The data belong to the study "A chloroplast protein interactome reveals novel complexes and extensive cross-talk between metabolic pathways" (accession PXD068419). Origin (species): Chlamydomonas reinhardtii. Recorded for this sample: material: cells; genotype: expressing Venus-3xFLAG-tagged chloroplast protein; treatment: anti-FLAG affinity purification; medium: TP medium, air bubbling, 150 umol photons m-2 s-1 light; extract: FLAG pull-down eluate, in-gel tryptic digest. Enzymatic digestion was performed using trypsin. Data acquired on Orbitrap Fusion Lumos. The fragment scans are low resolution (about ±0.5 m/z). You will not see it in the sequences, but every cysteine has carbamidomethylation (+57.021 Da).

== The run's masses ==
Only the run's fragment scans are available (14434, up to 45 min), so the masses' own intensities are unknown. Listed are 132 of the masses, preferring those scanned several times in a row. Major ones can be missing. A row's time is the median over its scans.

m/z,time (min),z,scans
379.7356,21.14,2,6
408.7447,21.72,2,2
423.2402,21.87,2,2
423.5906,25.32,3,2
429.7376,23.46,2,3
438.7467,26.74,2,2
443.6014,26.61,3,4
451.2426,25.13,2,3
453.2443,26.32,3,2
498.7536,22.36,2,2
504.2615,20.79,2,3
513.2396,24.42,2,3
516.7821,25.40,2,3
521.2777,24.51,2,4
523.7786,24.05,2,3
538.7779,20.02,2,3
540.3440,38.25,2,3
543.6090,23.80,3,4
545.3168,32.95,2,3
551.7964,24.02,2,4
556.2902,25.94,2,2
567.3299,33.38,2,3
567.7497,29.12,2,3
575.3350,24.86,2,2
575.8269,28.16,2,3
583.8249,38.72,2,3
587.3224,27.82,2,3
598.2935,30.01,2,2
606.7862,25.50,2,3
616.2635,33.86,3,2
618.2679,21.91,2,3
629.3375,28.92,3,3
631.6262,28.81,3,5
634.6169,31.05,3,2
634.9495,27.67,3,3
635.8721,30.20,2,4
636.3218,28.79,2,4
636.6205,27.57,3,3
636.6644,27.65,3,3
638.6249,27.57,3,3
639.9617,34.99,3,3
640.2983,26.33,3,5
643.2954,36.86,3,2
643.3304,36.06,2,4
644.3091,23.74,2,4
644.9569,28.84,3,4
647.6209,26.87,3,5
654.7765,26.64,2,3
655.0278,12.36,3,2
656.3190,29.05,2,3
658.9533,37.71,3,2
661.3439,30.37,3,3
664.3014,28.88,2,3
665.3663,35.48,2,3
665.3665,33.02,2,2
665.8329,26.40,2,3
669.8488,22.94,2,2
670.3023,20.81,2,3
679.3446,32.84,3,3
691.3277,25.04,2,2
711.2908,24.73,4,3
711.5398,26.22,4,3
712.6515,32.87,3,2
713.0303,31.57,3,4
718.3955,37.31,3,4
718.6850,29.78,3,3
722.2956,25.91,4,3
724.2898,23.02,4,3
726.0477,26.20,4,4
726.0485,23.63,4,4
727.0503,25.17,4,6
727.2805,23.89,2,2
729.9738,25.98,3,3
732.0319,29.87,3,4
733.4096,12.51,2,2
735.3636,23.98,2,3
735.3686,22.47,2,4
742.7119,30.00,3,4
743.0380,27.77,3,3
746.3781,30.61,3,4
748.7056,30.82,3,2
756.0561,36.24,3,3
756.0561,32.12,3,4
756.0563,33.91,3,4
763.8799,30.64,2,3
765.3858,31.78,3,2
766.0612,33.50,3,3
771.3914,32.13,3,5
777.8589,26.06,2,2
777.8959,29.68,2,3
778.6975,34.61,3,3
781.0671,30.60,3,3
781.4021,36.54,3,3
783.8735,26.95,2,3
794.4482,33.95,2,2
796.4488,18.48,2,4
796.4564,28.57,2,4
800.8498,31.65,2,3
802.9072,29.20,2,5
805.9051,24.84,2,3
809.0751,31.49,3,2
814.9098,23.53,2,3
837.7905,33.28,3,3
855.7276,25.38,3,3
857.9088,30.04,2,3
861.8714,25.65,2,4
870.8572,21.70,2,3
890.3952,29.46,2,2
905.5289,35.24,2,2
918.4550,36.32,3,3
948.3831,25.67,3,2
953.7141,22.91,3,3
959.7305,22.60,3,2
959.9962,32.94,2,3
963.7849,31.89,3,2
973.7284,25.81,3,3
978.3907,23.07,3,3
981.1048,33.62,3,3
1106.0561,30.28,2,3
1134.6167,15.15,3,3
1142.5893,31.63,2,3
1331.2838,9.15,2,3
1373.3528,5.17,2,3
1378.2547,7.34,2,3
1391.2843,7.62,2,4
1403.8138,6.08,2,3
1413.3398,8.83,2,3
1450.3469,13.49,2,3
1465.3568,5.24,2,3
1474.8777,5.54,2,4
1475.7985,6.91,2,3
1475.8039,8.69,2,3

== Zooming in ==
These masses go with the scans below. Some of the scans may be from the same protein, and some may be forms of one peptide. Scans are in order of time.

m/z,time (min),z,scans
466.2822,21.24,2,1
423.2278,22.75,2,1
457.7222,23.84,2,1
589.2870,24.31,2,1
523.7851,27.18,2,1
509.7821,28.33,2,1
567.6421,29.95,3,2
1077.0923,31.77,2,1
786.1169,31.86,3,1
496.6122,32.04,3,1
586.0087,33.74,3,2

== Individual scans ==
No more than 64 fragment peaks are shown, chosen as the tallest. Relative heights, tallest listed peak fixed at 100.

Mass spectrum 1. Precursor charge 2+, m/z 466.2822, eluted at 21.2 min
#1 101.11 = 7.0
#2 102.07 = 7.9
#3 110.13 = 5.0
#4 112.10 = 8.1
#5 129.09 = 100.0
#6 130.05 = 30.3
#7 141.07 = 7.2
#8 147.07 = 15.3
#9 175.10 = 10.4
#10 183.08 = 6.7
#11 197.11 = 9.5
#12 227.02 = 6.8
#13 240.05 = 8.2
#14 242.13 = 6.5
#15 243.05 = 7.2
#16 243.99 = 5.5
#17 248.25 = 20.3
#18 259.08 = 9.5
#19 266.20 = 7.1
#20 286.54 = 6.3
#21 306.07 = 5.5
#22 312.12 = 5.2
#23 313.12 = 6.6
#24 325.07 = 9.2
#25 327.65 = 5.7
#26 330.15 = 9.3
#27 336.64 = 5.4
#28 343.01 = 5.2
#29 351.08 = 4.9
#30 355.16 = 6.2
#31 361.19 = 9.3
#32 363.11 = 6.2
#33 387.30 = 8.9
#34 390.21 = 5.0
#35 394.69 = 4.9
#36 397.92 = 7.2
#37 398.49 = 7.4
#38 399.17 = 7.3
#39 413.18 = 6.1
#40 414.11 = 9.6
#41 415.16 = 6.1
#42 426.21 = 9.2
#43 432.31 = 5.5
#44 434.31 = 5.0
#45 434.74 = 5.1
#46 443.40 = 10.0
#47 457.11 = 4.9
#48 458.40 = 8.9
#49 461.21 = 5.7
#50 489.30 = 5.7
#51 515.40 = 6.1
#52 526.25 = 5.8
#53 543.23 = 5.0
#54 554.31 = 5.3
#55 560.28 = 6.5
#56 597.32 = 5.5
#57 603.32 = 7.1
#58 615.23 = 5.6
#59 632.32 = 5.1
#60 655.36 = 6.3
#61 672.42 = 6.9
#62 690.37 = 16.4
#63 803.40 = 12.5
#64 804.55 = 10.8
Ion assignments:
101.11  a1+
129.09  y1-H2O+
147.07  y1+
242.13  b2+
248.25  y2+
312.12  b3-NH3+
361.19  y3+
426.21  b4-NH3+
432.31  y4+
489.30  y5+
554.31  b6-NH3+
603.32  y6+
672.42  y7-H2O+
690.37  y7+
803.40  y8+
Putative peptide: KLSNGALTK
Match confidence: confident, 99%
Protein: Uncharacterized protein (CHLRE_05g241950v5, A8I528)

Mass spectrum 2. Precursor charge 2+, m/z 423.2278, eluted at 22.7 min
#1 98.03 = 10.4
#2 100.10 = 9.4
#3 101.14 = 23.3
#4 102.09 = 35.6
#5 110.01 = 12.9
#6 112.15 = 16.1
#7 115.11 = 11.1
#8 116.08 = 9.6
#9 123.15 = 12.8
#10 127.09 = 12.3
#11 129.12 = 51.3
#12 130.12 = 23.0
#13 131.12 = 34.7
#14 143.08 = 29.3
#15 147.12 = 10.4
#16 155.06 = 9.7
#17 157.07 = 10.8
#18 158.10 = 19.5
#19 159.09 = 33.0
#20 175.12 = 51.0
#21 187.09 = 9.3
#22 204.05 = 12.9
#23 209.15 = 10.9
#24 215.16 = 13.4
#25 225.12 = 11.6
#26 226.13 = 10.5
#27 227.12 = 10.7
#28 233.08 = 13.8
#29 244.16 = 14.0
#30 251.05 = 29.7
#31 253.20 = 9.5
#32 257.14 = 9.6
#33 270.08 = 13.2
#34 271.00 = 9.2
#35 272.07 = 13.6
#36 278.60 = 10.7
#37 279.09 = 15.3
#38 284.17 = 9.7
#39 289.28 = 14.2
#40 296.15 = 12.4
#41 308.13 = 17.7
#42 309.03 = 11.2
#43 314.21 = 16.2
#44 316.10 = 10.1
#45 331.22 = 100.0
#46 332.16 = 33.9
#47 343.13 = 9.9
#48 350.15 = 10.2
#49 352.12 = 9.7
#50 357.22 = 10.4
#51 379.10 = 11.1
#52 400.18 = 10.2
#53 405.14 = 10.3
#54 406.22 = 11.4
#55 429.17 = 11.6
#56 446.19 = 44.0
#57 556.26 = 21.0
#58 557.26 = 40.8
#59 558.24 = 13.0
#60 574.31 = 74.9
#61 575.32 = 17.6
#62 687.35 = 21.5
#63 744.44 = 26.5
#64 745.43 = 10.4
Ion assignments:
131.12  a2+
157.07  y1-H2O+
158.10  y1-NH3+
159.09  b2+
175.12  y1+
244.16  a3+
257.14  y2-NH3+
272.07  b3+
314.21  y3-NH3+
331.22  y3+
400.18  b4+
429.17  y4-NH3+
446.19  y4+
556.26  y5-H2O+
557.26  y5-NH3+
558.24  y5-NH3+ M+1
574.31  y5+
575.32  y5+ M+1
687.35  y6+
744.44  y7+
745.43  y7+ M+1
Putative peptide: TGLQDGVR
Match confidence: confident, 99%
Protein: CoA carboxyltransferase N-terminal domain-containing protein (CHLRE_12g484000v5, A0A2K3D1L8)

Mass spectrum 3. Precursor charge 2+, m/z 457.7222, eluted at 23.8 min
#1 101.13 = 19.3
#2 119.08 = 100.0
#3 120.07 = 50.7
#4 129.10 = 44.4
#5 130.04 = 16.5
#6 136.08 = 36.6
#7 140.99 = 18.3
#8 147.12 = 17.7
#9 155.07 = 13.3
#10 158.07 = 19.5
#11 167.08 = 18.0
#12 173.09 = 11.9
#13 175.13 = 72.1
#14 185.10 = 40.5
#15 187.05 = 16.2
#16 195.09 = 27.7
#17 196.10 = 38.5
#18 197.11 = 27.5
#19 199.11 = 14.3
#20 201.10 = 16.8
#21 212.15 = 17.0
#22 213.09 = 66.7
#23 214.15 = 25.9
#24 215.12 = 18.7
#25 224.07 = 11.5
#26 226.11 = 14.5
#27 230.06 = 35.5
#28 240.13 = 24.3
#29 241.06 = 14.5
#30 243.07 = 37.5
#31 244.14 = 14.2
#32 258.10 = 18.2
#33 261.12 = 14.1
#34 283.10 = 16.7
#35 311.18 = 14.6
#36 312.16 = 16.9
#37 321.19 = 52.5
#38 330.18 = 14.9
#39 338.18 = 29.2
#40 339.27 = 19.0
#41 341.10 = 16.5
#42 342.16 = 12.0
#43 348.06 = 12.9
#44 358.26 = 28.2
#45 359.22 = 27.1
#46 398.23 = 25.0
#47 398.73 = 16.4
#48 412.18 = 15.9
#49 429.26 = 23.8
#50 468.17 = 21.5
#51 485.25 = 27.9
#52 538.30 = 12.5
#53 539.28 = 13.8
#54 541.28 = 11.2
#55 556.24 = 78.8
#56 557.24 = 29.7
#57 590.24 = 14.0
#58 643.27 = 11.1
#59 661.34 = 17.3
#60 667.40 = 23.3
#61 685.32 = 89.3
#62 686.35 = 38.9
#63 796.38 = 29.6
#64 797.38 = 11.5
Ion assignments:
120.07  F immonium
136.08  Y immonium
158.07  y1-NH3+
175.13  y1+
212.15  b2-H2O+
213.09  b2-NH3+
230.06  b2+
321.19  y2-NH3+
338.18  y2+
341.10  b3-H2O+
412.18  b4-H2O+
485.25  y3+
539.28  y4-NH3+
556.24  y4+
557.24  y4+ M+1
685.32  y5+
686.35  y5+ M+1
796.38  y6-NH3+
797.38  y6-NH3+ M+1
Putative peptide: TQEAFYR
Match confidence: confident, 98%
Protein: Glycosyl transferase CAP10 domain-containing protein (CHLRE_09g413900v5, A0A2K3DFT8)

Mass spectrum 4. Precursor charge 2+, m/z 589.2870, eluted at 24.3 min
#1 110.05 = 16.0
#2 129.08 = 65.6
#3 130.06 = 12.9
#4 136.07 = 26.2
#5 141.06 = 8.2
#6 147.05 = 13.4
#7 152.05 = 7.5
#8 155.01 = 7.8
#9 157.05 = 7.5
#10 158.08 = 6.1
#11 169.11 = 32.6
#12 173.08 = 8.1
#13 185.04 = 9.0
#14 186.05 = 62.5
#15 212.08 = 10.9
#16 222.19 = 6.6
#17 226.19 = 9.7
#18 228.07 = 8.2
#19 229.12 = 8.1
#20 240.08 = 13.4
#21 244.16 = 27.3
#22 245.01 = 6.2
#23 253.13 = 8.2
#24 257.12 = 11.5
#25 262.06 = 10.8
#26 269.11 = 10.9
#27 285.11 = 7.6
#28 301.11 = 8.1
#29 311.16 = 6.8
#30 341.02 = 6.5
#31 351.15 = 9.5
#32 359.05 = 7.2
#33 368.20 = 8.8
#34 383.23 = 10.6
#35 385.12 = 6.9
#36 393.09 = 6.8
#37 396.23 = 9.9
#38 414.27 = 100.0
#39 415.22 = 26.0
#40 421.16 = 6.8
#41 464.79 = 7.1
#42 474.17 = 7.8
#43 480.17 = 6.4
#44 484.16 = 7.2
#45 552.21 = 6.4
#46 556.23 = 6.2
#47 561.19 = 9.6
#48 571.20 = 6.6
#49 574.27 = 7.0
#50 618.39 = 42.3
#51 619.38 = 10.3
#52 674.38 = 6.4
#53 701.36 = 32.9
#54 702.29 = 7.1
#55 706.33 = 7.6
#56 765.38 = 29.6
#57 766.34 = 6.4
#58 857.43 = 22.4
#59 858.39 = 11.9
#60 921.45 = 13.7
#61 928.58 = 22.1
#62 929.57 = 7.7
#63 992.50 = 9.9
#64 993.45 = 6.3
Ion assignments: none made
Putative peptide: not identified

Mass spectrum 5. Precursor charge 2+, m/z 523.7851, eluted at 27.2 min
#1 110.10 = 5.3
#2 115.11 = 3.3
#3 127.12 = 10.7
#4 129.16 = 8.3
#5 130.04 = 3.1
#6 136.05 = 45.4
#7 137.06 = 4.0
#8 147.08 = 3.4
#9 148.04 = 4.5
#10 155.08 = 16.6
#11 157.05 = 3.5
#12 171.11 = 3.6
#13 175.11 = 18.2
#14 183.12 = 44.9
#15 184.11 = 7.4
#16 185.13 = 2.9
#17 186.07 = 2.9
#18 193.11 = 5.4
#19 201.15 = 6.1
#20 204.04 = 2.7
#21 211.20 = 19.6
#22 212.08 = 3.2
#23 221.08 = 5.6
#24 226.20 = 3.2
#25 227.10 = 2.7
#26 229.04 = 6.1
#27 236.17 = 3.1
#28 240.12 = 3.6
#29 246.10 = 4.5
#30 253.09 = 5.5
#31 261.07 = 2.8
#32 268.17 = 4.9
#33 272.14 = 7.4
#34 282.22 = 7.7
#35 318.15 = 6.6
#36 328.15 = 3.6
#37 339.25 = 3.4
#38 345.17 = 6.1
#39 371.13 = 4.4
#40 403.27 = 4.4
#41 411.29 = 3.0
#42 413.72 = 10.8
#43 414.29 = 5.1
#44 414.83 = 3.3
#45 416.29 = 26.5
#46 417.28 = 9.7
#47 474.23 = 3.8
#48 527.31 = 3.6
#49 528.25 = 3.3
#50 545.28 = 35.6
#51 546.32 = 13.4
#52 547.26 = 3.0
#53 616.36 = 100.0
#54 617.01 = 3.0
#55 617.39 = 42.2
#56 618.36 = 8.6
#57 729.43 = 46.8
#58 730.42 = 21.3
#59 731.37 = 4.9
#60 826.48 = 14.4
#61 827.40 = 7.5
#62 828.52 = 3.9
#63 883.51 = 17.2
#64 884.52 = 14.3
Ion assignments:
175.11  y1+
193.11  a2+
221.08  b2+
246.10  y2+
318.15  b3+
328.15  y3-NH3+
345.17  y3+
403.27  a4+
413.72  y8++
416.29  y4+
417.28  y4+ M+1
474.23  a5+
527.31  y5-H2O+
545.28  y5+
546.32  y5+ M+1
616.36  y6+
729.43  y7+
730.42  y7+ M+1
826.48  y8+
827.40  y8+ M+1
883.51  y9+
Putative peptide: YGPLAEAVAR
Match confidence: confident, 99%
Protein: Rhodanese domain-containing protein (CHLRE_12g497300v5, A8JGM1)

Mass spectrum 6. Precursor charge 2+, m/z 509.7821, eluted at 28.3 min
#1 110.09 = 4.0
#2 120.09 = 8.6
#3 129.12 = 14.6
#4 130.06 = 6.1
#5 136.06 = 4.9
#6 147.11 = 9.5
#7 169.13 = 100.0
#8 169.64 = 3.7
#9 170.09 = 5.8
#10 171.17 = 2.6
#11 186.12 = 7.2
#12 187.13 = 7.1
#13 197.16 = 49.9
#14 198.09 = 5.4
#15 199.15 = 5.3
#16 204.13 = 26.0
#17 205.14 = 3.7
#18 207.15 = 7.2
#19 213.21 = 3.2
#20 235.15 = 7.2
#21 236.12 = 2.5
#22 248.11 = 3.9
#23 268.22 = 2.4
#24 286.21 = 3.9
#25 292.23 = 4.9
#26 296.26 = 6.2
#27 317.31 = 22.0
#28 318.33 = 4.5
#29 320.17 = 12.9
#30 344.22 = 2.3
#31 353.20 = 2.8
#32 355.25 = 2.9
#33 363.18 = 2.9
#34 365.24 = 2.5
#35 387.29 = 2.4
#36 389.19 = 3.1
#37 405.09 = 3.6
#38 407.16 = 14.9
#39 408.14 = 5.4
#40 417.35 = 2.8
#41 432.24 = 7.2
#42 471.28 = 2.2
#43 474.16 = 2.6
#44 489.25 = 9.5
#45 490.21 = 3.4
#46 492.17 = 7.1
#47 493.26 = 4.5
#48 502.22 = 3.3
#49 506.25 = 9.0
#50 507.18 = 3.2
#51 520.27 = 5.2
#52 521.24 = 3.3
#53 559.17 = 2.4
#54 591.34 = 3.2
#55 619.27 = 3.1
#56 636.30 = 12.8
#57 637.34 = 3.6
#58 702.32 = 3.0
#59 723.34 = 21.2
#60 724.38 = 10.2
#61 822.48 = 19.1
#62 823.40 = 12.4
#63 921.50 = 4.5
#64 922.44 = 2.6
Ion assignments:
120.09  F immonium
129.12  y1-H2O+
147.11  y1+
169.13  a2+
186.12  y2-H2O+
197.16  b2+
204.13  y2+
268.22  a3+
296.26  b3+
317.31  y3+
355.25  a4+
365.24  b4-H2O+
432.24  y4+
471.28  y5-H2O+
489.25  y5+
490.21  y5+ M+1
619.27  y6-NH3+
636.30  y6+
637.34  y6+ M+1
702.32  b7+
723.34  y7+
724.38  y7+ M+1
822.48  y8+
823.40  y8+ M+1
921.50  y9+
922.44  y9+ M+1
Putative peptide: PVVSFGDIGK
Match confidence: confident, 99%
Protein: Uncharacterized protein (CHLRE_05g241950v5, A8I528)

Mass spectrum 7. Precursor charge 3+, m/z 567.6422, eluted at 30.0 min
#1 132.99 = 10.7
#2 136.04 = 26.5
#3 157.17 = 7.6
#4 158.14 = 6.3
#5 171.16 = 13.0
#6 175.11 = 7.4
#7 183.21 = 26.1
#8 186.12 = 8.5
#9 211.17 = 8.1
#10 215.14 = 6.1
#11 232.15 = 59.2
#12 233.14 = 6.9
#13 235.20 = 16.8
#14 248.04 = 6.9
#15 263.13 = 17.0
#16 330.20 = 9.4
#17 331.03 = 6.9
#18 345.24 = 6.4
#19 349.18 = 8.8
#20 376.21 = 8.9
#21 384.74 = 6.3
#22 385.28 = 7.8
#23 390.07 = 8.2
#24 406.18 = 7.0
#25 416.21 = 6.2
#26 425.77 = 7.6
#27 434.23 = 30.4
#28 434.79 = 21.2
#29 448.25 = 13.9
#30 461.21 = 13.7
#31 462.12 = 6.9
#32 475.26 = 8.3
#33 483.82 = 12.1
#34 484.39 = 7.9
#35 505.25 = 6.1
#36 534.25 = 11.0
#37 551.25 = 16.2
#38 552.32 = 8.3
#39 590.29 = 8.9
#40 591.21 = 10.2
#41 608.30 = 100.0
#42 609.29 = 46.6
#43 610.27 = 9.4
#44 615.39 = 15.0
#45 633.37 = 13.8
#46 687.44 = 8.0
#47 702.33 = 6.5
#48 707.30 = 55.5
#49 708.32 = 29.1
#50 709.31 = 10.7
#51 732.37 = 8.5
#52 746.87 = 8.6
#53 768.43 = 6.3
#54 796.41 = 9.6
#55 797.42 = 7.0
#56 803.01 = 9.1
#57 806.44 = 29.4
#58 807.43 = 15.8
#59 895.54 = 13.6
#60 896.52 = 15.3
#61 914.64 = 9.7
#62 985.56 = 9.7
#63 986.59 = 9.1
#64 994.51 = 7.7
Ion assignments:
136.04  Y immonium
157.17  y1-H2O+
175.11  y1+
186.12  b2+
215.14  y2-NH3+
232.15  y2+
349.18  b3+
406.18  b4+
448.25  b8++
534.25  b5+ or y5-NH3+
551.25  y5+
590.29  y6-H2O+
591.21  y6-NH3+
608.30  y6+
609.29  y6+ M+1
615.39  b6-H2O+
633.37  b6+
707.30  y7+
708.32  y7+ M+1
768.43  a7+
796.41  b7+
806.44  y8+
807.43  y8+ M+1
895.54  b8+
994.51  b9+
Putative peptide: KGYGKVYVVVGGFDGR
Match confidence: confident, 99%
Protein: Rhodanese domain-containing protein (CHLRE_12g497300v5, A8JGM1)

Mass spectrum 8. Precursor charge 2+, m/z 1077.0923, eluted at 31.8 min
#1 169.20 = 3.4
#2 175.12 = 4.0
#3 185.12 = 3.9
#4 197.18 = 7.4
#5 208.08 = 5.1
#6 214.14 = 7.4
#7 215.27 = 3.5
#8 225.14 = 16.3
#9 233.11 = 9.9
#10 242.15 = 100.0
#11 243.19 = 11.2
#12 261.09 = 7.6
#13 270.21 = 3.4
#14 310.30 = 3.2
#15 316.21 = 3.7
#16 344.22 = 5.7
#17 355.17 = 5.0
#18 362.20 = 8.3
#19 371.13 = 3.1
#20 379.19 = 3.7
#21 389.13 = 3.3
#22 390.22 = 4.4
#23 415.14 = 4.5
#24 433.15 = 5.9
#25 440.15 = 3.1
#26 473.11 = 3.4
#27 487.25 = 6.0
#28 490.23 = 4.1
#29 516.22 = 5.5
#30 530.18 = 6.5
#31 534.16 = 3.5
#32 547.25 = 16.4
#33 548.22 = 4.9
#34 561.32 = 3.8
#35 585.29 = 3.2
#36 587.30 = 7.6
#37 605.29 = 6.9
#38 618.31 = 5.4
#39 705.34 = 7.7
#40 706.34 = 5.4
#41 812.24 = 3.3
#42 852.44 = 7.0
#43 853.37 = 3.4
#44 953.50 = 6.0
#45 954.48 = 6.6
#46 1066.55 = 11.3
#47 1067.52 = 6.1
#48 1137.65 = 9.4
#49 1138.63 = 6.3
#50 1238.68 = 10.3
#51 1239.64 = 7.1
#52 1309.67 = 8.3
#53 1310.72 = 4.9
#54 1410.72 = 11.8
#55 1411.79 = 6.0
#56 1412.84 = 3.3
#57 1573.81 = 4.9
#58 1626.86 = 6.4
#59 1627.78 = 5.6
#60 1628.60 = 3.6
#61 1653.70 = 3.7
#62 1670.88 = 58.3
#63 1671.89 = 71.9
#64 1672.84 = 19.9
Ion assignments:
175.12  y1+
225.14  b2-NH3+
242.15  b2+
355.17  b3+
362.20  y3-NH3+
379.19  y3+
433.15  y4-NH3+
530.18  y5-NH3+
547.25  y5+
548.22  y5+ M+1
618.31  y6+
705.34  y7+
852.44  y8+
853.37  y8+ M+1
953.50  y9+
1066.55  y10+
1067.52  y10+ M+1
1137.65  y11+
1138.63  y11+ M+1
1238.68  y12+
1239.64  y12+ M+1
1309.67  y13+
1310.72  y13+ M+1
1410.72  y14+
1411.79  y14+ M+1
1573.81  y15+
1670.88  y16+
1671.89  y16+ M+1
Putative peptide: LQIKPYTATALTFSAPAFGR
Match confidence: confident, 99%
Protein: Rhodanese domain-containing protein (CHLRE_12g497300v5, A8JGM1)

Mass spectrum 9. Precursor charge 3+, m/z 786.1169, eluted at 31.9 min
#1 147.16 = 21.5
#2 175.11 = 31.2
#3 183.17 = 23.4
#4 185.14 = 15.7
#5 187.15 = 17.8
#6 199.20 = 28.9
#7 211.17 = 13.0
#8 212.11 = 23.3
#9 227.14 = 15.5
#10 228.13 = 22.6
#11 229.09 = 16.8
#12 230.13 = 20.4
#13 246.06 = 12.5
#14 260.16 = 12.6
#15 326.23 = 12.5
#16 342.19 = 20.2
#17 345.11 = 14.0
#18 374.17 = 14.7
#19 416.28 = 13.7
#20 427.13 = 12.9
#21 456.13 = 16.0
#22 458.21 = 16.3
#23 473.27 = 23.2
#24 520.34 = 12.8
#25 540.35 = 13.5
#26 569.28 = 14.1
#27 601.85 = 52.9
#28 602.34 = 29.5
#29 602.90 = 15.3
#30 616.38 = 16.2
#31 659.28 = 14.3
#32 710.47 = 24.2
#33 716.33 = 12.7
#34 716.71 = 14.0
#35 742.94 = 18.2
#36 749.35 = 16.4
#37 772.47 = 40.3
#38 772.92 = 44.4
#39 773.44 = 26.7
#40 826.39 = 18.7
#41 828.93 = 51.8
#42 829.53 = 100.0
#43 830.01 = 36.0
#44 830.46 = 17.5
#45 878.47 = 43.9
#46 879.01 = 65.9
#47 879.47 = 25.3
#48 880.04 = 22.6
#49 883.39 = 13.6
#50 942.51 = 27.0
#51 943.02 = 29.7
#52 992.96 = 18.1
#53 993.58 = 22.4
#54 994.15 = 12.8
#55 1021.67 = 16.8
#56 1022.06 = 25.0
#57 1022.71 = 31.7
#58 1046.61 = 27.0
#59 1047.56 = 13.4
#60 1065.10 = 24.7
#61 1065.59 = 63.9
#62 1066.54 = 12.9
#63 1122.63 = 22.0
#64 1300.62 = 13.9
Compared with scan 5, the neutral mass is about 1309.77 Da heavier. Shared peaks include that scan's y1+, y2+, y3+, y4+, y6+, y8+ and y9+.
Ion assignments:
175.11  y1+
211.17  b2-NH3+
228.13  b2+
246.06  y2+
345.11  y3+
416.28  y4+
473.27  b5+
520.34  b10++
601.85  y11++
616.38  y6+
659.28  y12++
716.33  y13++
772.92  y14++
826.39  y8+
828.93  y15++
878.47  y16++
883.39  y9+
943.02  y17++
993.58  y18++
1022.06  y19++
1022.71  b10-NH3+
1046.61  y10+
1047.56  y10+ M+1
1065.59  y20++
Putative peptide: INSGTKVILLDRYGPLAEAVAR
Match confidence: confident, 99%
Protein: Rhodanese domain-containing protein (CHLRE_12g497300v5, A8JGM1)

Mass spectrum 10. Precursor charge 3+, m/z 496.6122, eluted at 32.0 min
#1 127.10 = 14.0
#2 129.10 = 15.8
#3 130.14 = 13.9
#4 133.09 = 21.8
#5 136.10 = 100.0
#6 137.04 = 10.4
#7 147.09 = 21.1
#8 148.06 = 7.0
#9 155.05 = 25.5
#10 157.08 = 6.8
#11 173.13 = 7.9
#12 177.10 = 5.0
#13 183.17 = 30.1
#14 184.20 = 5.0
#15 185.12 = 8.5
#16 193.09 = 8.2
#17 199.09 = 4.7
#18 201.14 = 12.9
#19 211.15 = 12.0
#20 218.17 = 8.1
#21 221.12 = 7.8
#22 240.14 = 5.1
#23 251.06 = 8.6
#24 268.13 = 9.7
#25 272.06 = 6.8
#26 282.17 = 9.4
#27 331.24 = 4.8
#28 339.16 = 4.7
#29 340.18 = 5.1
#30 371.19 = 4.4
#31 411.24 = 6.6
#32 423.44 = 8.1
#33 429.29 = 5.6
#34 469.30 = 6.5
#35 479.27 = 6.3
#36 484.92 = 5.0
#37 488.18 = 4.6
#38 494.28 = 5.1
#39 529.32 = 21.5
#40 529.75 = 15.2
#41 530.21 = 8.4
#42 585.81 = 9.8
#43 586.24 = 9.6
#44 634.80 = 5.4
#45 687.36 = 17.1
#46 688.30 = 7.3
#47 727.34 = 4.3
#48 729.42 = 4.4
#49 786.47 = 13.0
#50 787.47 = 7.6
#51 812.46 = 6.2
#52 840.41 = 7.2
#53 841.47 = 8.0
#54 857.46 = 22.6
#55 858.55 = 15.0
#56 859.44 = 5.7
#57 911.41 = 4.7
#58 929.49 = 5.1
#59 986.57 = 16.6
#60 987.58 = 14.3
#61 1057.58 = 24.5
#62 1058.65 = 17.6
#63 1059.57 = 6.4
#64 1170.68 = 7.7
Relative to scan 5, the neutral mass is about 441.26 Da heavier. Recurring here: that scan's b2+. Shifted by that mass: that scan's y2+ to 687.36 (y6+ here), y3+ to 786.47 (y7+ here), y4+ to 857.46 (y8+ here), y5+ to 986.57 (y9+ here), y6+ to 1057.58 (y10+ here).
Ion assignments:
129.10  y1-H2O+
136.10  Y immonium
147.09  y1+
193.09  a2+
201.14  y2-NH3+
218.17  y2+
221.12  b2+
331.24  y3+
423.44  y12+++
429.29  y8++
494.28  y9++
529.32  y10++
585.81  y11++
687.36  y6+
688.30  y6+ M+1
786.47  y7+
787.47  y7+ M+1
857.46  y8+
858.55  y8+ M+1
986.57  y9+
1057.58  y10+
1058.65  y10+ M+1
1170.68  y11+
Putative peptide: YGPLAEAVARELAK
Match confidence: confident, 99%
Protein: Rhodanese domain-containing protein (CHLRE_12g497300v5, A8JGM1)

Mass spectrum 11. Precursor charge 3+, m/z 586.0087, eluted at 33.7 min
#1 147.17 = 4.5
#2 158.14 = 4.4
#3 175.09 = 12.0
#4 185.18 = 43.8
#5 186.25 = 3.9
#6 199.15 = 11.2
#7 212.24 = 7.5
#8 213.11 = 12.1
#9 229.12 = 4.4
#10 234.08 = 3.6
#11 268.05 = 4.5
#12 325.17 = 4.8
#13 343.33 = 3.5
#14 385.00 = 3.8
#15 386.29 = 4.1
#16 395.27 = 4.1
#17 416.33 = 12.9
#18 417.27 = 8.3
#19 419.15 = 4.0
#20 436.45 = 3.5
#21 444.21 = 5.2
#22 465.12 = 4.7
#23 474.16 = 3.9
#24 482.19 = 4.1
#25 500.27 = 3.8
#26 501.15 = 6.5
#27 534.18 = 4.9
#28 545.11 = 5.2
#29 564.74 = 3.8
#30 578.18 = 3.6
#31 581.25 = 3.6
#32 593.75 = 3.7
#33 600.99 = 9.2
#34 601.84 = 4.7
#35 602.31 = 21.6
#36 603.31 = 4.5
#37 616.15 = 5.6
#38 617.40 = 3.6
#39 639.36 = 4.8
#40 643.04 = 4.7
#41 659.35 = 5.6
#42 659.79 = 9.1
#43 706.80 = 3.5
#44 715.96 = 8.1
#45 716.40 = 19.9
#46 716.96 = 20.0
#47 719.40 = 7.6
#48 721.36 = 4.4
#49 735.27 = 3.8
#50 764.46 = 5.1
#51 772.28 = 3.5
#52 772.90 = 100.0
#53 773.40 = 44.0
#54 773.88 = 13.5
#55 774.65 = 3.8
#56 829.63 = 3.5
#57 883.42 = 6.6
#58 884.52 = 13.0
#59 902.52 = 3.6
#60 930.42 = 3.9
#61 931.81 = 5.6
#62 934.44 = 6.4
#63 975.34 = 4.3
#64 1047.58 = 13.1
Relative to scan 9, the neutral mass is about 600.32 Da lighter. The peaks in common include scan 9's y1+, y4+, y9+, y11++, y13++ and y14++.
Ion assignments:
175.09  y1+
185.18  a2+
213.11  b2+
229.12  y2-NH3+
416.33  y4+
602.31  y11++
659.79  y12++
715.96  y13++
772.90  y14++
883.42  y9+
930.42  b8+
Putative peptide: VILLDRYGPLAEAVAR
Match confidence: confident, 99%
Protein: Rhodanese domain-containing protein (CHLRE_12g497300v5, A8JGM1)

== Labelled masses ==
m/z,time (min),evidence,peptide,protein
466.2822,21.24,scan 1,KLSNGALTK,Uncharacterized protein (A8I528)
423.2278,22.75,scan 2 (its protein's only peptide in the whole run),TGLQDGVR,CoA carboxyltransferase N-terminal domain-containing protein (A0A2K3D1L8) (rests on one peptide)
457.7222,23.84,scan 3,TQEAFYR,Glycosyl transferase CAP10 domain-containing protein (A0A2K3DFT8)
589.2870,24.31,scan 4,unassigned,-
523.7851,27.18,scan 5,YGPLAEAVAR,Rhodanese domain-containing protein (A8JGM1)
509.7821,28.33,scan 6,PVVSFGDIGK,Uncharacterized protein (A8I528)
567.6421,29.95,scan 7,KGYGKVYVVVGGFDGR,Rhodanese domain-containing protein (A8JGM1)
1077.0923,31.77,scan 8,LQIKPYTATALTFSAPAFGR,Rhodanese domain-containing protein (A8JGM1)
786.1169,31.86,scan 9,INSGTKVILLDRYGPLAEAVAR,Rhodanese domain-containing protein (A8JGM1)
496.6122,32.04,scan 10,YGPLAEAVARELAK,Rhodanese domain-containing protein (A8JGM1)
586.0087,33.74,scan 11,VILLDRYGPLAEAVAR,Rhodanese domain-containing protein (A8JGM1)

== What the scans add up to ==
- Scans 1 and 6: 2 peptides of Uncharacterized protein (CHLRE_05g241950v5, A8I528). These scans cover residues 2-11 and 221-229 of its 276 residues.
- Scans 5, 7, 8, 9, 10 and 11: 6 peptides of Rhodanese domain-containing protein (CHLRE_12g497300v5, A8JGM1). These scans cover residues 296-337 and 345-364 of its 378 residues.